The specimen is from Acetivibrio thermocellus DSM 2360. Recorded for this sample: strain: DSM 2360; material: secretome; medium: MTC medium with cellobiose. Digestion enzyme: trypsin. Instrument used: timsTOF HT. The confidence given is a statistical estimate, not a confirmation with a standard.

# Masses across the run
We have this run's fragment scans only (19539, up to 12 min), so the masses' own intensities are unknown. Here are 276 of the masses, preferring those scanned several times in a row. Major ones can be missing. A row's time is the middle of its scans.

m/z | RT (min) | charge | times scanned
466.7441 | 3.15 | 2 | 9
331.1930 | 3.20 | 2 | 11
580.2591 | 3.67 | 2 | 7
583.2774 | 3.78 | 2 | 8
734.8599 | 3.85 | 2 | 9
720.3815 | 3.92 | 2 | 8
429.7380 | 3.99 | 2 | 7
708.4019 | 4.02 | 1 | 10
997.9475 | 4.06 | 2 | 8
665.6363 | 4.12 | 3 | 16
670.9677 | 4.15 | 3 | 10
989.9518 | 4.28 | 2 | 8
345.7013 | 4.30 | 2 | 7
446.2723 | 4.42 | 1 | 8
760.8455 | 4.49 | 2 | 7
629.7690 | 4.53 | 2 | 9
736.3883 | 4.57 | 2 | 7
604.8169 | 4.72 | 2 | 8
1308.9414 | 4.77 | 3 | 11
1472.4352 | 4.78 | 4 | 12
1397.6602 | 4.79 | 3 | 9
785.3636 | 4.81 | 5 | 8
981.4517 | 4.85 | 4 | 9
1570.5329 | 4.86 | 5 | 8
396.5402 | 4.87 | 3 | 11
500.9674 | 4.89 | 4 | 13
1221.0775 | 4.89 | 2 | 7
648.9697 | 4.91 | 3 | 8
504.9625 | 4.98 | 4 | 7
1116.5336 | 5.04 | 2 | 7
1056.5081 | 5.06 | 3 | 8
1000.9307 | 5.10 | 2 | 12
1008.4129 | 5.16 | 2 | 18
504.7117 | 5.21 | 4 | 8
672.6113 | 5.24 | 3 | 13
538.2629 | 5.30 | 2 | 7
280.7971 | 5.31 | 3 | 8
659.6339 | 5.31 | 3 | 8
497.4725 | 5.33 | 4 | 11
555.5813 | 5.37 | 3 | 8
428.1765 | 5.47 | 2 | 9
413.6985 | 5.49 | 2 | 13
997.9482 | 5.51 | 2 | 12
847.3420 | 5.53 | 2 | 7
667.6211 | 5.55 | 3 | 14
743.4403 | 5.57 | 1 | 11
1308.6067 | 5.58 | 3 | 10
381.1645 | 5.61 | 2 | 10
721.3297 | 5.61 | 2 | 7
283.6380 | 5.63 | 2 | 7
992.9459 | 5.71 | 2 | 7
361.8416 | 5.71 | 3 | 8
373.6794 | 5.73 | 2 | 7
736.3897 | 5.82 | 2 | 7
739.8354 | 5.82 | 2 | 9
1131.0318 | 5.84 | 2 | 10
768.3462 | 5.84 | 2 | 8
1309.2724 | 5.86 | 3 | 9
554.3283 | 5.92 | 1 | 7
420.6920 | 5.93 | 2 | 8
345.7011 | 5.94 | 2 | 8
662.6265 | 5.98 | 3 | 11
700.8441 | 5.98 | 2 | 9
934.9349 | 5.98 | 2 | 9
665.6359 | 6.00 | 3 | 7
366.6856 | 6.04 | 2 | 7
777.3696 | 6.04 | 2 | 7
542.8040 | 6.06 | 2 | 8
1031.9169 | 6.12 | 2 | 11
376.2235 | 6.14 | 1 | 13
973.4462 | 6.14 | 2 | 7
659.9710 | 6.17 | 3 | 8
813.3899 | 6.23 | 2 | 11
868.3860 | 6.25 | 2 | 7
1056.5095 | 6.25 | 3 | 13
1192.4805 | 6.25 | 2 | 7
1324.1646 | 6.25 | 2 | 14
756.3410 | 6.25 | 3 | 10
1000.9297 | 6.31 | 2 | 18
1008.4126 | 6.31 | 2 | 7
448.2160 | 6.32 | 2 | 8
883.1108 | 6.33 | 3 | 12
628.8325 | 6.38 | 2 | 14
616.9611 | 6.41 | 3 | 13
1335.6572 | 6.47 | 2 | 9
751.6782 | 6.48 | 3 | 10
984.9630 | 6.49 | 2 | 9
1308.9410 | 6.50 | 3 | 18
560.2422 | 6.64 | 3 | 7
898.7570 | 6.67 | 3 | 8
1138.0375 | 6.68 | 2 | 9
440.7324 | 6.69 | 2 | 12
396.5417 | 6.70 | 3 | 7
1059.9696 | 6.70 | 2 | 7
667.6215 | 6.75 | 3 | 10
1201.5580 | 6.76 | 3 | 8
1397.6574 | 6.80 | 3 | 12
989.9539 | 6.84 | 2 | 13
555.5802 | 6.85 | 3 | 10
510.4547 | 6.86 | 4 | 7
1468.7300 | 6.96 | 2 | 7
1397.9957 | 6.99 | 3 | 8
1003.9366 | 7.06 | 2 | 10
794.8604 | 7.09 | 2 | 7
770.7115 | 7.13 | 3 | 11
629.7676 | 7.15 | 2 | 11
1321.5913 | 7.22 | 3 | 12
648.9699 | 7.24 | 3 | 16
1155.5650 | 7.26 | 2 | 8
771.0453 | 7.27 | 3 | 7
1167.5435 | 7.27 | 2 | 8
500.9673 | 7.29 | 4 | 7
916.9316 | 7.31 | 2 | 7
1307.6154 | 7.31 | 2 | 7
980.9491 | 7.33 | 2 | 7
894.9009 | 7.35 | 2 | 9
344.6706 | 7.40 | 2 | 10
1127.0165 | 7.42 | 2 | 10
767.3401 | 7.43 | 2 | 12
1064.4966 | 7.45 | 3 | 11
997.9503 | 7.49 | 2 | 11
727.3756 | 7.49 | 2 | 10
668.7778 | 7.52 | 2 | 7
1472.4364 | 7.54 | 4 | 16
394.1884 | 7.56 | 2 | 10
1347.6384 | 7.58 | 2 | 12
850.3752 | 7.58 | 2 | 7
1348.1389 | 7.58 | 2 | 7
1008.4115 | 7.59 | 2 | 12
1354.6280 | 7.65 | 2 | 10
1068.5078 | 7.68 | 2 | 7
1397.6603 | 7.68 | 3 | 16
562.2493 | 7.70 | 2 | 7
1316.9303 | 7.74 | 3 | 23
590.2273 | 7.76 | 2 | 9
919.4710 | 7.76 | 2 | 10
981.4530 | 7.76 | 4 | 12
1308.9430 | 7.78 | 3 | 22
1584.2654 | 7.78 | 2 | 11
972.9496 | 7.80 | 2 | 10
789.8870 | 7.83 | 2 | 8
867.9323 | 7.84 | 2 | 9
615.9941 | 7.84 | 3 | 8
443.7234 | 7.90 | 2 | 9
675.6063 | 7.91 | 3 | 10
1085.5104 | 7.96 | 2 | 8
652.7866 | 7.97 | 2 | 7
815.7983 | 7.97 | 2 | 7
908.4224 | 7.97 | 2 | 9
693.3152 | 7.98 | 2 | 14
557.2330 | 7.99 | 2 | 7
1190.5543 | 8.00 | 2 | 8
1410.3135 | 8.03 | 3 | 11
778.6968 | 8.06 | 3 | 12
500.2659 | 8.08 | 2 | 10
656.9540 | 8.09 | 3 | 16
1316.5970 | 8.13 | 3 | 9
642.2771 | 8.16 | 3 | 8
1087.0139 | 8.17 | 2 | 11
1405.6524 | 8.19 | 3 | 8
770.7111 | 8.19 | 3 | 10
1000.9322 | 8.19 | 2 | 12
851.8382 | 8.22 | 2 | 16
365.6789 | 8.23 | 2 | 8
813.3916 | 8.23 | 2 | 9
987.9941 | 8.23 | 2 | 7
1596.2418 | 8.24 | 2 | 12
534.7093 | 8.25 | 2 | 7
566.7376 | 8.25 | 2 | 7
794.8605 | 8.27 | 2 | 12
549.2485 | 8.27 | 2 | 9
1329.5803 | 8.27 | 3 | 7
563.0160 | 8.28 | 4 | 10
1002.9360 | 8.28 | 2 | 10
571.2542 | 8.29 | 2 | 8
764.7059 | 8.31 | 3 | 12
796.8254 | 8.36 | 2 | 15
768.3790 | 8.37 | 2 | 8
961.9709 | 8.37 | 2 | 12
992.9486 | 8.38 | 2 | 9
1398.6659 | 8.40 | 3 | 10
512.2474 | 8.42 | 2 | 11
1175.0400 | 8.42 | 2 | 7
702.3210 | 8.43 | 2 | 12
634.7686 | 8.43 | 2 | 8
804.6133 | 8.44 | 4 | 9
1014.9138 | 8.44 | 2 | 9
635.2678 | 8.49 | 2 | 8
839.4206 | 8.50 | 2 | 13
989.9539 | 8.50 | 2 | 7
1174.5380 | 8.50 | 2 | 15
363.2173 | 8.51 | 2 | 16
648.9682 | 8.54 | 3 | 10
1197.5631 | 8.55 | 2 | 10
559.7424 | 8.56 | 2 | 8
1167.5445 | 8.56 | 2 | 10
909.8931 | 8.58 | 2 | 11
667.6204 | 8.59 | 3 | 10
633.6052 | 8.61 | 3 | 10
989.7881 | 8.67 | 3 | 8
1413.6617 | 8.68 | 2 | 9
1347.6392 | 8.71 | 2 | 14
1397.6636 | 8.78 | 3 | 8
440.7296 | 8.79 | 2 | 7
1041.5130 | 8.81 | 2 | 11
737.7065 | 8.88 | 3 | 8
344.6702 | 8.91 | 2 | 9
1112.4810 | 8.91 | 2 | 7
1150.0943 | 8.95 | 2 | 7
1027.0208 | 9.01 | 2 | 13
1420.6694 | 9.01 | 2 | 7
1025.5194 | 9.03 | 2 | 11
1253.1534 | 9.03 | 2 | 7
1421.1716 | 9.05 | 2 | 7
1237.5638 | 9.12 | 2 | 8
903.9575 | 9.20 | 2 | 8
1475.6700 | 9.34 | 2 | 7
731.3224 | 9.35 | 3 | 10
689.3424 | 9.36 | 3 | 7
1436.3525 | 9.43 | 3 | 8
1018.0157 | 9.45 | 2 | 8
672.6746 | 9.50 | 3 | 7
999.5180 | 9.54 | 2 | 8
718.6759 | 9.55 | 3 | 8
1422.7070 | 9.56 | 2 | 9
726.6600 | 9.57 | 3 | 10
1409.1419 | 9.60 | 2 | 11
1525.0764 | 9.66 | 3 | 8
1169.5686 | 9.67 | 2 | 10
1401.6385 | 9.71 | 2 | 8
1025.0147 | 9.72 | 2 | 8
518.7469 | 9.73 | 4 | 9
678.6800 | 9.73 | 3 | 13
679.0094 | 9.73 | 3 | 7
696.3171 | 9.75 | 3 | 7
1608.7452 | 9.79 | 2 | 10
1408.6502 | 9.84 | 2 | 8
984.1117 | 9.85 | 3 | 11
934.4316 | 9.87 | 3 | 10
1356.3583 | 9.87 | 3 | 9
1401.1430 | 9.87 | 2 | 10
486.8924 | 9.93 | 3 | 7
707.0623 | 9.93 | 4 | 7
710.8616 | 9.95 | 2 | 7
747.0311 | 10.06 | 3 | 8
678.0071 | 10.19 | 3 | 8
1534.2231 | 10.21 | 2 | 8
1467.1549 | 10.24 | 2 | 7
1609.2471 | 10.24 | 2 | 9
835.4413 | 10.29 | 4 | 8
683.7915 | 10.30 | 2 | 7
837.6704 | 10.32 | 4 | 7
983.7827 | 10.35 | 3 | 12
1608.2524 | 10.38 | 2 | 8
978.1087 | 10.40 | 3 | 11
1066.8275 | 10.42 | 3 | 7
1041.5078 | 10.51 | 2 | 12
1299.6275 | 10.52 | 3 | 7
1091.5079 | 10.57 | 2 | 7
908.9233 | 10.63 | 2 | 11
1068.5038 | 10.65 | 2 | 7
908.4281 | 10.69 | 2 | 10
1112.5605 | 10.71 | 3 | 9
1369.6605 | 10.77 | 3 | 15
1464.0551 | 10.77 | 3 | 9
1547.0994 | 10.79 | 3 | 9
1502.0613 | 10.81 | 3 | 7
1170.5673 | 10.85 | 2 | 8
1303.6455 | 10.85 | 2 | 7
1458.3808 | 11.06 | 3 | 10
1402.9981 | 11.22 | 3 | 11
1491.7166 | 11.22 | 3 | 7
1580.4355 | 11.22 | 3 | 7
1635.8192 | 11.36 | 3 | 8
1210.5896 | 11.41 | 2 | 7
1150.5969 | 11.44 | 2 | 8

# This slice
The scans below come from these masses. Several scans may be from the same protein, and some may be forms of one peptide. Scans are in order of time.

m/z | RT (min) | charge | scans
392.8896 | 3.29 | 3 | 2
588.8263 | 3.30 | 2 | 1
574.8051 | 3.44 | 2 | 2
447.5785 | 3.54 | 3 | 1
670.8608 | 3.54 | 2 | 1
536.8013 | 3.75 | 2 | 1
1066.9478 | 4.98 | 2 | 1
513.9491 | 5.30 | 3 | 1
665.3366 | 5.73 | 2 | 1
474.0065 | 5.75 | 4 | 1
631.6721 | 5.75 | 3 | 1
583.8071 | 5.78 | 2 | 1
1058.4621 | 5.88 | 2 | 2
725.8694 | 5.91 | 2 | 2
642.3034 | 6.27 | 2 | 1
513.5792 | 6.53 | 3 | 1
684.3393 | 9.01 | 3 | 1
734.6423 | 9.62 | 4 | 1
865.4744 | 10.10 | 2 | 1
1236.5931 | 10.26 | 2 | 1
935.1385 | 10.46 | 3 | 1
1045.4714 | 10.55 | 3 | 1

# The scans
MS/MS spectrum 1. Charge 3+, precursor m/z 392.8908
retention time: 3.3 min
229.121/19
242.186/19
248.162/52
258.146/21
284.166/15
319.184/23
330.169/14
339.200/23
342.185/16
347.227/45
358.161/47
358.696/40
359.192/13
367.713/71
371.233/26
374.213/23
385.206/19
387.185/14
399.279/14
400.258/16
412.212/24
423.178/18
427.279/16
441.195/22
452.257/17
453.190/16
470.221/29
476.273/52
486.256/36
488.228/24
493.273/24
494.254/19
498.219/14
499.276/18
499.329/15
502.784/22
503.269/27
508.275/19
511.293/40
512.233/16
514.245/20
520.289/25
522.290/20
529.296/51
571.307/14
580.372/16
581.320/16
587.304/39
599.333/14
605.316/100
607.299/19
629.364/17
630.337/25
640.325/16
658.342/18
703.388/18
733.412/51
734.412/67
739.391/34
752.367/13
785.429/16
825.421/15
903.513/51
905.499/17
ID: TATGLKEEVTK
P(correct): 90%
From: Ig domain protein (Cthe_2348, A3DHX1)
Assigned peaks: y2+ (248.162), y3+ (347.227), y4+ (476.273), y5+ (605.316), y6+ (733.412), y8+ (903.513), y8++ (452.257), y9++ (502.784), y5-H2O+ (587.304), y6-NH3++ (358.696), y10-H2O++ (529.296), b7-H2O++ (342.185), EVT internal (330.169), EEV internal (358.161), KEE internal (387.185), TGLK internal (400.258), KEEV internal (486.256)

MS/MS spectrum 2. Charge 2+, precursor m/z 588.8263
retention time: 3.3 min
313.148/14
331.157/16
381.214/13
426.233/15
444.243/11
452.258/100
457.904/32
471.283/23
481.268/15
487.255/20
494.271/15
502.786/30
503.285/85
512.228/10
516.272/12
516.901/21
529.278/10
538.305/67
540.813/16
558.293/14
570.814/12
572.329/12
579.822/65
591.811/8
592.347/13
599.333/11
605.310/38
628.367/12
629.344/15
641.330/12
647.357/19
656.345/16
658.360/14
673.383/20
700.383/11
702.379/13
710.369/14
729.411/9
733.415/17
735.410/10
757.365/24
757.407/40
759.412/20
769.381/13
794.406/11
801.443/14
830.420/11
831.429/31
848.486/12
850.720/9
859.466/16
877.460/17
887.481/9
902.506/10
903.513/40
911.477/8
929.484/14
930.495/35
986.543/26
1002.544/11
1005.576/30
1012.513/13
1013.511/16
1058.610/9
Same neutral mass as scan 1, in a different charge state and at about the same time. Recurring here: scan 1's y5+, y6+, y8+, y8++ and y9++.
ID: TATGLKEEVTK
P(correct): 99%
From: Ig domain protein (Cthe_2348, A3DHX1)
Assigned peaks: y5+ (605.310), y6+ (733.415), y8+ (903.513), y8++ (452.258), y9++ (502.786), y10++ (538.305), b4+ (331.157), b5+ (444.243), b6+ (572.329), b8+ (830.420), b9+ (929.484), y9-H2O+ (986.543), y9-NH3++ (494.271), b4-H2O+ (313.148), b5-H2O+ (426.233), b9-H2O+ (911.477), b10-H2O+ (1012.513), b10-NH3+ (1013.511), precursor-H2O++ (579.822)

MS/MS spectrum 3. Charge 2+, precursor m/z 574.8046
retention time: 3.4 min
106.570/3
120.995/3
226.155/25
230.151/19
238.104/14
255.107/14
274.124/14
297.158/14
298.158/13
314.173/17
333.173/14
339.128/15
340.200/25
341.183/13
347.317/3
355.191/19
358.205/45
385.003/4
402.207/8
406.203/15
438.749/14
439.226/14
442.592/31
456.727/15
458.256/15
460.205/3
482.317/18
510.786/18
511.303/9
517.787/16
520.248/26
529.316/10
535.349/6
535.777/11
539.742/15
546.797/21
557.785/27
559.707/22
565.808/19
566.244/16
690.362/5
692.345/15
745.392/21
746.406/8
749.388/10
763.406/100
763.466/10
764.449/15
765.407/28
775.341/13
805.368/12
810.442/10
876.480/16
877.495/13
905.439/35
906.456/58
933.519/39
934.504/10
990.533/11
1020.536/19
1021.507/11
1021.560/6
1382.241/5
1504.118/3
ID: GASGLAYREPK
P(correct): 98%
From: Ig domain protein (Cthe_2348, A3DHX1)
Assigned peaks: y4+ (529.316), y6+ (763.406), y7+ (876.480), y7++ (438.749), y8+ (933.519), y9+ (1020.536), y9++ (510.786), b9+ (905.439), y2-H2O+ (226.155), y3-H2O+ (355.191), y4-H2O+ (511.303), y6-H2O+ (745.392), y8-H2O++ (458.256), b4-H2O+ (255.107), b6-H2O+ (439.226), precursor-H2O++ (565.808), AYRE internal (520.248)

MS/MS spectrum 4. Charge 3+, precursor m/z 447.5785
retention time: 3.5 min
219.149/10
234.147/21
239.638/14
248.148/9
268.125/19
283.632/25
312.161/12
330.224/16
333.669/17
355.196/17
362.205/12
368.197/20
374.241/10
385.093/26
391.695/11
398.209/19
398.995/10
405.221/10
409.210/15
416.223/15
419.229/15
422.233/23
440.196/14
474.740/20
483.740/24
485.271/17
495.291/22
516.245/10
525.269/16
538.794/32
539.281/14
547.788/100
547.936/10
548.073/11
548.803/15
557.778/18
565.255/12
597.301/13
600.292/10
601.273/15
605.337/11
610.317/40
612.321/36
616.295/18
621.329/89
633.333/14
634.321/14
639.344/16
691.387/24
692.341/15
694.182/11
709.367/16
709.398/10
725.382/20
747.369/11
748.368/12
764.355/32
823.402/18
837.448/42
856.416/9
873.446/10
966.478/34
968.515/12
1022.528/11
ID: VFKEQVDKYGK
P(correct): 99%
From: Extracellular solute-binding protein family 1 (Cthe_1020, A3DE73)
Assigned peaks: y4+ (495.291), y4++ (248.148), y5+ (610.317), y6+ (709.398), y6++ (355.196), y7+ (837.448), y7++ (419.229), y8+ (966.478), y8++ (483.740), y9++ (547.788), y10++ (621.329), y4-NH3++ (239.638), y6-H2O+ (691.387), y8-H2O++ (474.740), y9-H2O++ (538.794), y9-NH3++ (539.281), y10-H2O++ (612.321), a2+ (219.149), KEQV internal (485.271)

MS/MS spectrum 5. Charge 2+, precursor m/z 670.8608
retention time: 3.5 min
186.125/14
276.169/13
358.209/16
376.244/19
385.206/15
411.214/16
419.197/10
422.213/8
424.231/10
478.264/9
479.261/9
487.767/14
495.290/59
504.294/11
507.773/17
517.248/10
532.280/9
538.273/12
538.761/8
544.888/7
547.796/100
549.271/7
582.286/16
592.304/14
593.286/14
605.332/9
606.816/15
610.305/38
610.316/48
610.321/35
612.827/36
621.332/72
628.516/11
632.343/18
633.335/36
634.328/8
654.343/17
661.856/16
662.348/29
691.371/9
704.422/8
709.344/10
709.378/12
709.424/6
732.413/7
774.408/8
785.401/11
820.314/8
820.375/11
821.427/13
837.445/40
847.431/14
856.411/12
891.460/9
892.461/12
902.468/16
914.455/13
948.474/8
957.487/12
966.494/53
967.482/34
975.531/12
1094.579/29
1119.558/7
The same neutral mass as scan 4, at another charge and at about the same time. The peaks in common include scan 4's y4+, y5+, y7+, y8+, y9++ and y10++.
ID: VFKEQVDKYGK
P(correct): 99%
From: Extracellular solute-binding protein family 1 (Cthe_1020, A3DE73)
Assigned peaks: y4+ (495.290), y5+ (610.321), y6+ (709.378), y7+ (837.445), y8+ (966.494), y9+ (1094.579), y9++ (547.796), y10++ (621.332), b5+ (632.343), b8++ (487.767), y2-H2O+ (186.125), y4-NH3+ (478.264), y5-H2O+ (592.304), y5-NH3+ (593.286), y6-H2O+ (691.371), y8-H2O+ (948.474), y10-NH3++ (612.827), b3-NH3+ (358.209), b8-NH3+ (957.487), b8-NH3++ (479.261), precursor-H2O++ (661.856), precursor-NH3++ (662.348), FK internal (276.169)

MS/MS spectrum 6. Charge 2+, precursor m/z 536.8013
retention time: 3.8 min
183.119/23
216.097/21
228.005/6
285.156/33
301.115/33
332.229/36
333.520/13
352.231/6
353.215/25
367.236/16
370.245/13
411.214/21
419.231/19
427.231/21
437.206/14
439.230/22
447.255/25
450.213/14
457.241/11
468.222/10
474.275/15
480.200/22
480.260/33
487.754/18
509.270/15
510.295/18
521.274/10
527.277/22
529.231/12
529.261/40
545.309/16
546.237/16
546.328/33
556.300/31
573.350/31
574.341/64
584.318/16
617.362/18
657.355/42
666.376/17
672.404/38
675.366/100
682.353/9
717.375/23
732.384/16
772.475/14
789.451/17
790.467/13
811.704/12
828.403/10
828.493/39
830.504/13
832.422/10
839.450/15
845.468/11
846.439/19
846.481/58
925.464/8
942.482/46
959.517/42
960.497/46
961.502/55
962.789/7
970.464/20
ID: LNGIEVDGKK
P(correct): 99%
From: Extracellular solute-binding protein family 1 (Cthe_1020, A3DE73)
Assigned peaks: y3+ (332.229), y4+ (447.255), y5+ (546.328), y6+ (675.366), y8+ (845.468), y9+ (959.517), y9++ (480.260), b3+ (285.156), b5+ (527.277), y6-H2O+ (657.355), y9-NH3+ (942.482), b5-H2O+ (509.270)

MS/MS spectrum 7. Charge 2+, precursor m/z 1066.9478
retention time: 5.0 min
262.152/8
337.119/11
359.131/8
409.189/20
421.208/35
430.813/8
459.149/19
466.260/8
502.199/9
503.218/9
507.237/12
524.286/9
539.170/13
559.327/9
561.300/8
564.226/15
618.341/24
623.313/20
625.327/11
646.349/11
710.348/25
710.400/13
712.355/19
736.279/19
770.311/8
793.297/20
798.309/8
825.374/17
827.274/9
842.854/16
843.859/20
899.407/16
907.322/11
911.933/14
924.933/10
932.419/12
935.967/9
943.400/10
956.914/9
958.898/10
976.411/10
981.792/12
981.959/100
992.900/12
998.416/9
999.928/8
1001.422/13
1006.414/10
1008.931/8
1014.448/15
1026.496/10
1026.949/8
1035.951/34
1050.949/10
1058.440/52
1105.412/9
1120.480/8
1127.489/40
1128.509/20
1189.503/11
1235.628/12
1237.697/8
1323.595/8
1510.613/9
ID: YGDLN[+0.9840]GDGNVNSTDSTLM[+15.9949]SR
P(correct): 95%
From: Carbohydrate binding family 6 (Cthe_3012, A3DJS9)
Assigned peaks: y2+ (262.152), y3+ (409.189), y5+ (623.313), y6+ (710.348), y7+ (825.374), y10+ (1127.489), y16++ (842.854), y17++ (899.407), y18++ (956.914), b5+ (564.226), b7+ (736.279), b8+ (793.297), b10+ (1006.414), b15+ (1510.613), y6-CH4SO+ (646.349), y12-NH3+ (1323.595), y19-H2O++ (976.411), precursor-NH3++ (1058.440)

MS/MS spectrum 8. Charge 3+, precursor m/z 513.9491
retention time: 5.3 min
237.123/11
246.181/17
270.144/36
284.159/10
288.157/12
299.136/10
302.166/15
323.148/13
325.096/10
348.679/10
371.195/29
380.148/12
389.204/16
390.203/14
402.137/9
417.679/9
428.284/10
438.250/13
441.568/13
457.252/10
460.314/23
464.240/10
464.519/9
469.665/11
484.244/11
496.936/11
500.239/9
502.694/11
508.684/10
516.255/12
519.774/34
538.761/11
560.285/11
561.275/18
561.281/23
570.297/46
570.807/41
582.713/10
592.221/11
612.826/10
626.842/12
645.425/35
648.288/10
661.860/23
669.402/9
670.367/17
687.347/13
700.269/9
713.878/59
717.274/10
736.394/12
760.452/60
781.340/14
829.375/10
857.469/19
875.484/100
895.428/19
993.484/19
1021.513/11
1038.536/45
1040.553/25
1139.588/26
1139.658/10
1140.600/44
ID: ISSITYDDGKTIVK
P(correct): 99%
From: Ig domain protein (Cthe_2348, A3DHX1)
Assigned peaks: y2+ (246.181), y4+ (460.314), y6+ (645.425), y7+ (760.452), y8+ (875.484), y8++ (438.250), y9+ (1038.536), y9++ (519.774), y10+ (1139.588), y10++ (570.297), y11++ (626.842), y12++ (670.367), y13++ (713.878), b3+ (288.157), y8-H2O+ (857.469), y9-NH3+ (1021.513), b3-H2O+ (270.144), TYD internal (380.148), SSIT internal (389.204)

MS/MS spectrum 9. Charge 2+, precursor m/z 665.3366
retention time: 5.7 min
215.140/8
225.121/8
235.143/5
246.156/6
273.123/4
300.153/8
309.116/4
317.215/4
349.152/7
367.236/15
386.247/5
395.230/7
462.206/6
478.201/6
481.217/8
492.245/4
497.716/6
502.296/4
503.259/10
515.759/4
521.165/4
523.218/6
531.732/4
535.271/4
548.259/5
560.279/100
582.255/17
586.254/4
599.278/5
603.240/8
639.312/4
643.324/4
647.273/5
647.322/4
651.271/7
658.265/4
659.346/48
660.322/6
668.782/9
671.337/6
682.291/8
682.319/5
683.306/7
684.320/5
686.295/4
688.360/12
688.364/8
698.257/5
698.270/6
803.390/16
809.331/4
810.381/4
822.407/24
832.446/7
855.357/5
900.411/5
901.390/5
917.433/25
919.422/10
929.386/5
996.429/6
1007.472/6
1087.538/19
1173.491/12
ID: ELGLNDGENAIGK
P(correct): 99%
From: Hydrogenase, Fe-only (Cthe_0430, A3DCI9)
Assigned peaks: y3+ (317.215), y5+ (502.296), y7+ (688.364), y8+ (803.390), y9+ (917.433), y10++ (515.759), y11+ (1087.538), b3+ (300.153), y7-NH3+ (671.337), y9-NH3+ (900.411), y11-H2O++ (535.271), b2-H2O+ (225.121), b4-H2O+ (395.230), b7-NH3+ (682.291), b10-NH3+ (996.429), a2+ (215.140)

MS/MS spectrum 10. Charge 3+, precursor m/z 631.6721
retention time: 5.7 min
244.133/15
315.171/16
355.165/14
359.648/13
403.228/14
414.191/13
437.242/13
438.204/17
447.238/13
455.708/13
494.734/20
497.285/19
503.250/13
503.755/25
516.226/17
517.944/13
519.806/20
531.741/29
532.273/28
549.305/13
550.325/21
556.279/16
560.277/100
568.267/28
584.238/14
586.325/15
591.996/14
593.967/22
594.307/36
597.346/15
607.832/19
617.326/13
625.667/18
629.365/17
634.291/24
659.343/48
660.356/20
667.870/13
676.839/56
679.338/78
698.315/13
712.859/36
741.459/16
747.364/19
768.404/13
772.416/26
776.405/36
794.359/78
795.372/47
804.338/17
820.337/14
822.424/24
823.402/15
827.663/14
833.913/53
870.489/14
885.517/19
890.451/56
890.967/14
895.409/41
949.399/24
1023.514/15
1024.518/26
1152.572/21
ID: ILDKATVEKTDFEVER
P(correct): 99%
From: Ig domain protein (Cthe_2348, A3DHX1)
Assigned peaks: y3+ (403.228), y4+ (532.273), y5+ (679.338), y6+ (794.359), y7+ (895.409), y8+ (1023.514), y9+ (1152.572), y11++ (676.839), y13++ (776.405), y14++ (833.913), y14+++ (556.279), y15++ (890.451), b7+ (741.459), b8+ (870.489), b10++ (550.325), b11++ (607.832), y8-H2O++ (503.250), y8-NH3++ (503.755), y9-NH3++ (568.267), precursor-H2O+++ (625.667)

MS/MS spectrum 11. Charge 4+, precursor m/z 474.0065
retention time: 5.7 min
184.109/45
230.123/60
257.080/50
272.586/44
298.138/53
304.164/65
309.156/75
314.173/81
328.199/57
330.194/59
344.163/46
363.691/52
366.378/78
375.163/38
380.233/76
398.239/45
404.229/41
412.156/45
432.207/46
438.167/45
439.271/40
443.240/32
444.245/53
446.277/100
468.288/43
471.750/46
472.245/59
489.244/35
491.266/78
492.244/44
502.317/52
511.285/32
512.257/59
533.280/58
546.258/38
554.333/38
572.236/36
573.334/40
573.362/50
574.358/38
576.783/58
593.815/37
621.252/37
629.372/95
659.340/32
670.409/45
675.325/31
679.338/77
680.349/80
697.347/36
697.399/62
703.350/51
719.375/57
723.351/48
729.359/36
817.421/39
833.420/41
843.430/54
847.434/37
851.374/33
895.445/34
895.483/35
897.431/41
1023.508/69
ID: ILDKATVEKTDFEVER
P(correct): 90%
From: Ig domain protein (Cthe_2348, A3DHX1)
Assigned peaks: y2+ (304.164), y5+ (679.338), y8+ (1023.508), y8++ (512.257), y9++ (576.783), y12-H2O++ (703.350)

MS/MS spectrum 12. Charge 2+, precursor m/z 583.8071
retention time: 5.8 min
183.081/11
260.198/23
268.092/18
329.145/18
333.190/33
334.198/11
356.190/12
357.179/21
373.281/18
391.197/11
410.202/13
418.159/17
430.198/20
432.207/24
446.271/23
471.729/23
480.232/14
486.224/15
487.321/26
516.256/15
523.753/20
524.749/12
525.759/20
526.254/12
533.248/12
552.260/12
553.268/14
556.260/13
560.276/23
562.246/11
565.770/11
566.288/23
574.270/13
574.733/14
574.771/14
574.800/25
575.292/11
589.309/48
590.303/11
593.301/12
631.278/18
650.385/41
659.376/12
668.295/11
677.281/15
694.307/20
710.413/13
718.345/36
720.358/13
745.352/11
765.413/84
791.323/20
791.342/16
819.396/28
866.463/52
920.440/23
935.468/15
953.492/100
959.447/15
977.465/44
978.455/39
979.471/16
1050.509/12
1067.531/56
ID: VNSTDYNILK
P(correct): 99%
From: Carbohydrate binding family 6 (Cthe_3012, A3DJS9)
Assigned peaks: y2+ (260.198), y3+ (373.281), y4+ (487.321), y5+ (650.385), y6+ (765.413), y7+ (866.463), y8+ (953.492), y9+ (1067.531), y8-H2O+ (935.468), y9-NH3+ (1050.509), y9-NH3++ (525.759), precursor-H2O++ (574.800), precursor-NH3++ (575.292), YNI internal (391.197), NSTD internal (418.159)

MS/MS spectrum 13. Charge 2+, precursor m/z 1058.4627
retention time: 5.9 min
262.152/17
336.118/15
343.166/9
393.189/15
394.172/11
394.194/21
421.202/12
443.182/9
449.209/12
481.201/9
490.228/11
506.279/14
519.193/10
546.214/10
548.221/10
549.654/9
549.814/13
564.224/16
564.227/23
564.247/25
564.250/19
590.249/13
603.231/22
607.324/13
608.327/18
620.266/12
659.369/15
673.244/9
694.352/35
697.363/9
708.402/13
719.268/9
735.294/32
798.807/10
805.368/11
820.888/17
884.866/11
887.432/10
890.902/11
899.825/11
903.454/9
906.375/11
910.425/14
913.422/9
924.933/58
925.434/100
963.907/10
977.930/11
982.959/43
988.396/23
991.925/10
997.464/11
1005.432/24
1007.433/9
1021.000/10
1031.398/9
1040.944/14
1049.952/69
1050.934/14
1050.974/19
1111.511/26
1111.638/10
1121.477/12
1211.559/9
ID: YGDLNGDGNVNSTDSTLMSR
P(correct): 99%
From: Carbohydrate binding family 6 (Cthe_3012, A3DJS9)
Assigned peaks: y2+ (262.152), y3+ (393.189), y4+ (506.279), y5+ (607.324), y6+ (694.352), y8+ (910.425), y9+ (997.464), y10+ (1111.511), y17++ (890.902), b3+ (336.118), b4+ (449.209), b6+ (620.266), b7+ (735.294), b9+ (906.375), b10+ (1005.432), b5-NH3+ (546.214), b6-NH3+ (603.231), b10-NH3+ (988.396), precursor-NH3++ (1049.952)

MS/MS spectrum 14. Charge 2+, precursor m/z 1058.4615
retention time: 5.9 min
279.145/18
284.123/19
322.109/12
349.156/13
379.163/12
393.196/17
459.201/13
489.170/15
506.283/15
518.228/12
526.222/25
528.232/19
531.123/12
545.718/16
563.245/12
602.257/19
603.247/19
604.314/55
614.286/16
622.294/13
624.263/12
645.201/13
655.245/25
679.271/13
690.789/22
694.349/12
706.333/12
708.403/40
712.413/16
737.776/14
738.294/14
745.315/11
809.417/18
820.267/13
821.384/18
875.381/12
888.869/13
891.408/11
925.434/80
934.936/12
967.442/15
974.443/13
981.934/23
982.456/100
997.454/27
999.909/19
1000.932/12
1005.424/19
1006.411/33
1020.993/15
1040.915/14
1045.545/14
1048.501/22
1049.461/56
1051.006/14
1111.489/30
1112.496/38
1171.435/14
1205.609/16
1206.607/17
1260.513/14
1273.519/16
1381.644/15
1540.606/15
The same precursor as scan 13 and at about the same time. The peaks in common include scan 13's b10+, y3+, y4+, y6+, y9+ and y10+.
ID: YGDLNGDGNVNSTDSTLMSR
P(correct): 90%
From: Carbohydrate binding family 6 (Cthe_3012, A3DJS9)
Assigned peaks: y3+ (393.196), y4+ (506.283), y6+ (694.349), y9+ (997.454), y10+ (1111.489), y13+ (1381.644), b5+ (563.245), b10+ (1005.424), b6-H2O+ (602.257), b6-NH3+ (603.247), precursor-H2O++ (1049.461), y10+ M+1 (1112.496)

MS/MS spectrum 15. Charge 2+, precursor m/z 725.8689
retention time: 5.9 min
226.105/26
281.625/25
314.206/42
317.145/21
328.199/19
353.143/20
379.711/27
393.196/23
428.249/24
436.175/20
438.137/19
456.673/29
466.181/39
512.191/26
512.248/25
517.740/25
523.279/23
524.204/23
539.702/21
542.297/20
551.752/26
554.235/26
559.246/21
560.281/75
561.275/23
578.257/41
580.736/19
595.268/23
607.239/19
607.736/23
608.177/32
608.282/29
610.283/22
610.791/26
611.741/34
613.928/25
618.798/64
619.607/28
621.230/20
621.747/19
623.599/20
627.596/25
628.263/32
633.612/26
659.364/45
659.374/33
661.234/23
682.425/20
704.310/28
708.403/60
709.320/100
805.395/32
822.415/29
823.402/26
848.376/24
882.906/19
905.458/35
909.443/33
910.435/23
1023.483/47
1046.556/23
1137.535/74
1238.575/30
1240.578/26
ID: TIVNNSITQSMSR
P(correct): 99%
From: Protein-export membrane protein SecF (secF, A3DDV8)
Assigned peaks: y3+ (393.196), y5+ (608.282), y6+ (709.320), y7+ (822.415), y8+ (909.443), y9+ (1023.483), y9++ (512.248), y10+ (1137.535), y11++ (618.798), b3+ (314.206), b4+ (428.249), b5+ (542.297), y7-NH3+ (805.395), y11-NH3++ (610.283), TQS internal (317.145)

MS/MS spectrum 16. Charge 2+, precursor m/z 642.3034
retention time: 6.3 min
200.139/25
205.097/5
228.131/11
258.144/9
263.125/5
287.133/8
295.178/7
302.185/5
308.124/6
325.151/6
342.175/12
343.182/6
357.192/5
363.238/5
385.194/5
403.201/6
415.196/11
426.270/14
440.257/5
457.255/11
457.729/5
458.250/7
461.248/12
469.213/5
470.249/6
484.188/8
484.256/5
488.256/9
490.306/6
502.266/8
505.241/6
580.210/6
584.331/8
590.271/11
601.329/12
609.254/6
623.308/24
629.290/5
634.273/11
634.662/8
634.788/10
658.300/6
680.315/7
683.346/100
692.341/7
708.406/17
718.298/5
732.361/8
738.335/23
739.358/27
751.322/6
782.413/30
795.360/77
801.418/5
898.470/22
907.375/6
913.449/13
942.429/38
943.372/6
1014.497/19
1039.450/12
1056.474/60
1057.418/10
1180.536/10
ID: NINFGN[+0.9840]GANSFK
P(correct): 90%
From: Carbohydrate binding family 6 (Cthe_3012, A3DJS9)
Assigned peaks: y6+ (623.308), y7+ (738.335), y8+ (795.360), y9+ (942.429), y10+ (1056.474), b2+ (228.131), b3+ (342.175), b7+ (718.298), y10-NH3+ (1039.450), b3-NH3+ (325.151), a2+ (200.139)

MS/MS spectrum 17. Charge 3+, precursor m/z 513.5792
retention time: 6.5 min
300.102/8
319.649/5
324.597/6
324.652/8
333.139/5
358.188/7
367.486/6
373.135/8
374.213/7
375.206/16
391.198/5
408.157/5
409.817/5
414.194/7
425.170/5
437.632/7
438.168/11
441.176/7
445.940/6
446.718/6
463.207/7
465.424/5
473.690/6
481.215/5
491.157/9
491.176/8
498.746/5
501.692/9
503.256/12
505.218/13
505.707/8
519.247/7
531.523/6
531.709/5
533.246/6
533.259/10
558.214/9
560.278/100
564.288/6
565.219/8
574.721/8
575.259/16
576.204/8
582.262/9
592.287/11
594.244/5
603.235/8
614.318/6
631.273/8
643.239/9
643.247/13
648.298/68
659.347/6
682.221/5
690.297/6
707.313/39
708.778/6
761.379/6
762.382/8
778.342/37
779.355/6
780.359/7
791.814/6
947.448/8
ID: FKDAADIADW[+31.9898]AQR
P(correct): 90%
From: Ig domain protein (Cthe_2348, A3DHX1)
Assigned peaks: y3+ (374.213), y4+ (592.287), y5+ (707.313), y6+ (778.342), b3+ (391.198), b6+ (648.298), b6++ (324.652), b7+ (761.379), b9+ (947.448), y4-NH3+ (575.259), y5-NH3+ (690.297), b6-NH3+ (631.273), DAAD internal (373.135)

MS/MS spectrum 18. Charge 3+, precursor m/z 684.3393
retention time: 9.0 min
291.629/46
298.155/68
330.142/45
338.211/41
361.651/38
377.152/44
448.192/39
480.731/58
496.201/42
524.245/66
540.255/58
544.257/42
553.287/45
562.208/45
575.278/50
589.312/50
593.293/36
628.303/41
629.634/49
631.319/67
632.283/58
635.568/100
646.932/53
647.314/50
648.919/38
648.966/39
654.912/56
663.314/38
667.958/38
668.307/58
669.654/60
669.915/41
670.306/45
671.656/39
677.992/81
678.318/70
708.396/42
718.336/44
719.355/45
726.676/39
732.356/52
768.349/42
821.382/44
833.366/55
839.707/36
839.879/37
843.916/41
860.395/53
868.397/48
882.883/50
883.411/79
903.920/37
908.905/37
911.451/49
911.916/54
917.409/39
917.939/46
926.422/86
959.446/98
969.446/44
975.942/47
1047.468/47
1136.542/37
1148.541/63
ID: DLPKSQM[+15.9949]GVDIENDFTPK isolated at M+1
P(correct): 30%
From: DNA topoisomerase 1 (topA, A3DCL9), if the peptide is right
Assigned peaks: y16++ (911.451), b10++ (544.257), b16++ (903.920), y7-NH3+ (833.366), precursor-H2O+++ (677.992), precursor-NH3+++ (678.318)

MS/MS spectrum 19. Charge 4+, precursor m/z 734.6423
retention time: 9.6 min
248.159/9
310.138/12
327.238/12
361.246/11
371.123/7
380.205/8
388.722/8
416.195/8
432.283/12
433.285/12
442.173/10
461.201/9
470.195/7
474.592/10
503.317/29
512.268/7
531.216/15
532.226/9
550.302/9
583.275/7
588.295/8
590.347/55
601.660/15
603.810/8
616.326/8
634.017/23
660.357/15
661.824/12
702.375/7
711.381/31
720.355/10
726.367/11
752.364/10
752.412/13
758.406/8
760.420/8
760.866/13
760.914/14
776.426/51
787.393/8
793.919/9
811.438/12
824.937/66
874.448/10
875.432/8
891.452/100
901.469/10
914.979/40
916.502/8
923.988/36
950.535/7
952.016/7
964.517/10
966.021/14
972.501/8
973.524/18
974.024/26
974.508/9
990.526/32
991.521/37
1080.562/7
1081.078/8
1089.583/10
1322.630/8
ID: VVKPFTDANPHITVEPTVVDWSAALTK
P(correct): 99%
From: Extracellular solute-binding protein family 1 (Cthe_1020, A3DE73)
Assigned peaks: y2+ (248.159), y3+ (361.246), y4+ (432.283), y5+ (503.317), y6+ (590.347), y7+ (776.426), y7++ (388.722), y8+ (891.452), y9+ (990.526), y10+ (1089.583), y14++ (758.406), b3+ (327.238), b9+ (972.501), b11++ (603.810), b12++ (660.357), b14++ (760.420), b15++ (824.937), b15+++ (550.302), b17++ (923.988), b17+++ (616.326), b18++ (973.524), b20++ (1080.562), y7-NH3++ (380.205), y18-NH3++ (974.024), b13-NH3++ (702.375), b17-H2O++ (914.979), b18-H2O++ (964.517), PFTD internal (461.201), PTVVD internal (512.268), y9+ M+1 (991.521)

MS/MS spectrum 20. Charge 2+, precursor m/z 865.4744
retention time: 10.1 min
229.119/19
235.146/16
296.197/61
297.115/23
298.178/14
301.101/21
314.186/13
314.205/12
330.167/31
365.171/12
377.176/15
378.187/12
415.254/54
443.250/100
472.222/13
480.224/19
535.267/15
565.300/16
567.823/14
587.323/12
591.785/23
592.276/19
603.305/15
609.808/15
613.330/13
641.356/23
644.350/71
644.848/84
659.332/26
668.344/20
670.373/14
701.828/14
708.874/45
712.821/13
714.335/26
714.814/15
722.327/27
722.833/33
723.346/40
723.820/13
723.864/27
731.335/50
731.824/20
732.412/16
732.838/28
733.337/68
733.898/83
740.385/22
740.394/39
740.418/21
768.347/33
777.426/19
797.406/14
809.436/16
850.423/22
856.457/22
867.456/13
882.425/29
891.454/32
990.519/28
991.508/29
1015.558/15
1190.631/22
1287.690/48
ID: ITVEPTVVDWSAALTK
P(correct): 65%
From: Extracellular solute-binding protein family 1 (Cthe_1020, A3DE73), if the peptide is right
Assigned peaks: y8+ (891.454), y9+ (990.519), y11+ (1190.631), y12+ (1287.690), y12++ (644.350), y13++ (708.874), b3+ (314.205), b4+ (443.250), b6+ (641.356), b7+ (740.418), y4-NH3+ (415.254), b3-H2O+ (296.197), precursor-H2O++ (856.457), PTV internal (298.178), TVE internal (330.167), y12++ M+1 (644.848)

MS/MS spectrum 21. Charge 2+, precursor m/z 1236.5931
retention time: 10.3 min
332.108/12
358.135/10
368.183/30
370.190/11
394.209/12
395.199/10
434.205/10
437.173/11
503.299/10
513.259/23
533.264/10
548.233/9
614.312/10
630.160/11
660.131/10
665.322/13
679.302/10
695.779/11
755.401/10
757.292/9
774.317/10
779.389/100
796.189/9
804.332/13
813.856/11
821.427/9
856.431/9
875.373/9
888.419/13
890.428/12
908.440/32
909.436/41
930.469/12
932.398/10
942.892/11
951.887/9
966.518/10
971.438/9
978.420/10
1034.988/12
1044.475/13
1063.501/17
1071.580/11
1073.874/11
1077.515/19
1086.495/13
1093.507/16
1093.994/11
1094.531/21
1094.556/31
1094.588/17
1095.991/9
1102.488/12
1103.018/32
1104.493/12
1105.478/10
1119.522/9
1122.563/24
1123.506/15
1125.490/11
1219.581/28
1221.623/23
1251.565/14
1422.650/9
ID: ESDINASGTTFQVTLEPQSVTTF
P(correct): 90%
From: Carbohydrate binding family 6 (Cthe_3012, A3DJS9)
Assigned peaks: y3+ (368.183), y7+ (779.389), y8+ (908.440), y10+ (1122.563), y11+ (1221.623), b3+ (332.108), b8+ (774.317), b9+ (875.373), b11+ (1123.506), b12+ (1251.565), y6-NH3+ (665.322), y8-H2O+ (890.428), b8-NH3+ (757.292), b11-H2O+ (1105.478), PQSVTT internal (614.312)

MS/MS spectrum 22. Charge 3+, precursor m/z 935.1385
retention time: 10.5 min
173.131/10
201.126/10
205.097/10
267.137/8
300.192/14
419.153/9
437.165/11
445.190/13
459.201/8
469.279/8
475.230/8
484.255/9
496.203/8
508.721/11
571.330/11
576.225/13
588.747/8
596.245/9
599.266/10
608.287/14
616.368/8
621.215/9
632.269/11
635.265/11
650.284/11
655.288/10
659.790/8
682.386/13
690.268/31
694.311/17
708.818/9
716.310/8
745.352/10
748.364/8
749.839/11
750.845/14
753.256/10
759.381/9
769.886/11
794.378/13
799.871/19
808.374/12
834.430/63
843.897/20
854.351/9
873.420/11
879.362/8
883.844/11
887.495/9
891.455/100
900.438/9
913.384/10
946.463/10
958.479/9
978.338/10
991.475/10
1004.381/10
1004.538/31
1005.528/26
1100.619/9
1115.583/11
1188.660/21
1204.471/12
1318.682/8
ID: TVVPADYENPEAESIALIGPNSFEIK
P(correct): 60%
From: Ig domain protein (Cthe_2348, A3DHX1), if the peptide is right
Assigned peaks: y7+ (834.430), y8+ (891.455), y9+ (1004.538), y11+ (1188.660), b2+ (201.126), b3+ (300.192), a2+ (173.131), PADYE internal (576.225), PADYEN internal (690.268)

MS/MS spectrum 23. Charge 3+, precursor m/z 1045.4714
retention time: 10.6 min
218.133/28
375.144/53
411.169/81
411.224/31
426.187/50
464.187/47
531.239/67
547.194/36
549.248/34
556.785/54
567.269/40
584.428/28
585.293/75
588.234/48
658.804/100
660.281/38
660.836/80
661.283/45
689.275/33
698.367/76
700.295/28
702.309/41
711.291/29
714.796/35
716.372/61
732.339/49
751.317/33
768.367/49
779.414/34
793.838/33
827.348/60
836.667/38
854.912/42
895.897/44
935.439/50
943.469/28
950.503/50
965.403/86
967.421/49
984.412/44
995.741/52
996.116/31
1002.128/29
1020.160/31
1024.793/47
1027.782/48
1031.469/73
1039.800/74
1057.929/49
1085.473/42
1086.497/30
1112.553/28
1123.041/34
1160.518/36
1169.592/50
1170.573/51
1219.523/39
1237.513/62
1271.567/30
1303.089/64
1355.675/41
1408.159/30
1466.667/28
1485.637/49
ID: NTSDIESAFGDGAYATAFM[+15.9949]GPW[+31.9898]VISSYTK
P(correct): 40%
From: Extracellular solute-binding protein family 1 (Cthe_1020, A3DE73), if the peptide is right
Assigned peaks: y3+ (411.224), y5+ (585.293), y6+ (698.367), y9+ (1112.553), y9++ (556.785), y10+ (1169.592), y11++ (658.804), y12++ (732.339), y16++ (935.439), y20++ (1085.473), b5+ (531.239), b6+ (660.281), b9+ (965.403), y5-H2O+ (567.269), precursor-NH3+++ (1039.800)

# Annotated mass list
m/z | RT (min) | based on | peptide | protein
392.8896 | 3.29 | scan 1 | TATGLKEEVTK | Ig domain protein (A3DHX1)
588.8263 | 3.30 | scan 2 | TATGLKEEVTK | Ig domain protein (A3DHX1)
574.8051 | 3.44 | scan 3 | GASGLAYREPK | Ig domain protein (A3DHX1)
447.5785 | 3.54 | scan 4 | VFKEQVDKYGK | Extracellular solute-binding protein family 1 (A3DE73)
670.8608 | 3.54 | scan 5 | VFKEQVDKYGK | Extracellular solute-binding protein family 1 (A3DE73)
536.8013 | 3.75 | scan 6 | LNGIEVDGKK | Extracellular solute-binding protein family 1 (A3DE73)
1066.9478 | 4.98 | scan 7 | YGDLN[+0.9840]GDGNVNSTDSTLM[+15.9949]SR | Carbohydrate binding family 6 (A3DJS9)
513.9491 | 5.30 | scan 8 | ISSITYDDGKTIVK | Ig domain protein (A3DHX1)
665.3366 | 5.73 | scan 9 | ELGLNDGENAIGK | Hydrogenase, Fe-only (A3DCI9)
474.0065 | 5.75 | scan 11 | ILDKATVEKTDFEVER | Ig domain protein (A3DHX1)
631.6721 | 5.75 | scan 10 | ILDKATVEKTDFEVER | Ig domain protein (A3DHX1)
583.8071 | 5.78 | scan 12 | VNSTDYNILK | Carbohydrate binding family 6 (A3DJS9)
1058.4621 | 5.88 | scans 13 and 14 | YGDLNGDGNVNSTDSTLMSR | Carbohydrate binding family 6 (A3DJS9)
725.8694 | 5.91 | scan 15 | TIVNNSITQSMSR | secF
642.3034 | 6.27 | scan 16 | NINFGN[+0.9840]GANSFK | Carbohydrate binding family 6 (A3DJS9)
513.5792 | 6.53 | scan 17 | FKDAADIADW[+31.9898]AQR | Ig domain protein (A3DHX1)
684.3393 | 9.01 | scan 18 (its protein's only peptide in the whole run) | DLPKSQM[+15.9949]GVDIENDFTPK isolated at M+1 (only a guess) | topA, if the peptide is right (rests on one peptide)
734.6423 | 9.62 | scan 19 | VVKPFTDANPHITVEPTVVDWSAALTK | Extracellular solute-binding protein family 1 (A3DE73)
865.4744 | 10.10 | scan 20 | ITVEPTVVDWSAALTK (uncertain) | Extracellular solute-binding protein family 1 (A3DE73), if the peptide is right
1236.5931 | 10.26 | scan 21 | ESDINASGTTFQVTLEPQSVTTF | Carbohydrate binding family 6 (A3DJS9)
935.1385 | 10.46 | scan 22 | TVVPADYENPEAESIALIGPNSFEIK (uncertain) | Ig domain protein (A3DHX1), if the peptide is right
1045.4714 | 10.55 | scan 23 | NTSDIESAFGDGAYATAFM[+15.9949]GPW[+31.9898]VISSYTK (only a guess) | Extracellular solute-binding protein family 1 (A3DE73), if the peptide is right

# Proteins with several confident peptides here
- Scans 1, 2, 3, 8, 10, 11 and 17: 5 peptides of Ig domain protein (Cthe_2348, A3DHX1). These scans cover residues 95-107, 287-297, 379-389, 839-854 and 864-877 of its 1036 residues. Scan 22 may belong here too.
- Scans 4, 5, 6 and 19: 3 peptides of Extracellular solute-binding protein family 1 (Cthe_1020, A3DE73). These scans cover residues 70-96, 198-207 and 391-401 of its 459 residues. Scans 20 and 23 may belong here too.
- Scans 7, 12, 13, 14, 16 and 21: 4 peptides of Carbohydrate binding family 6 (Cthe_3012, A3DJS9). These scans cover residues 396-418, 475-486, 564-583 and 607-616 of its 630 residues.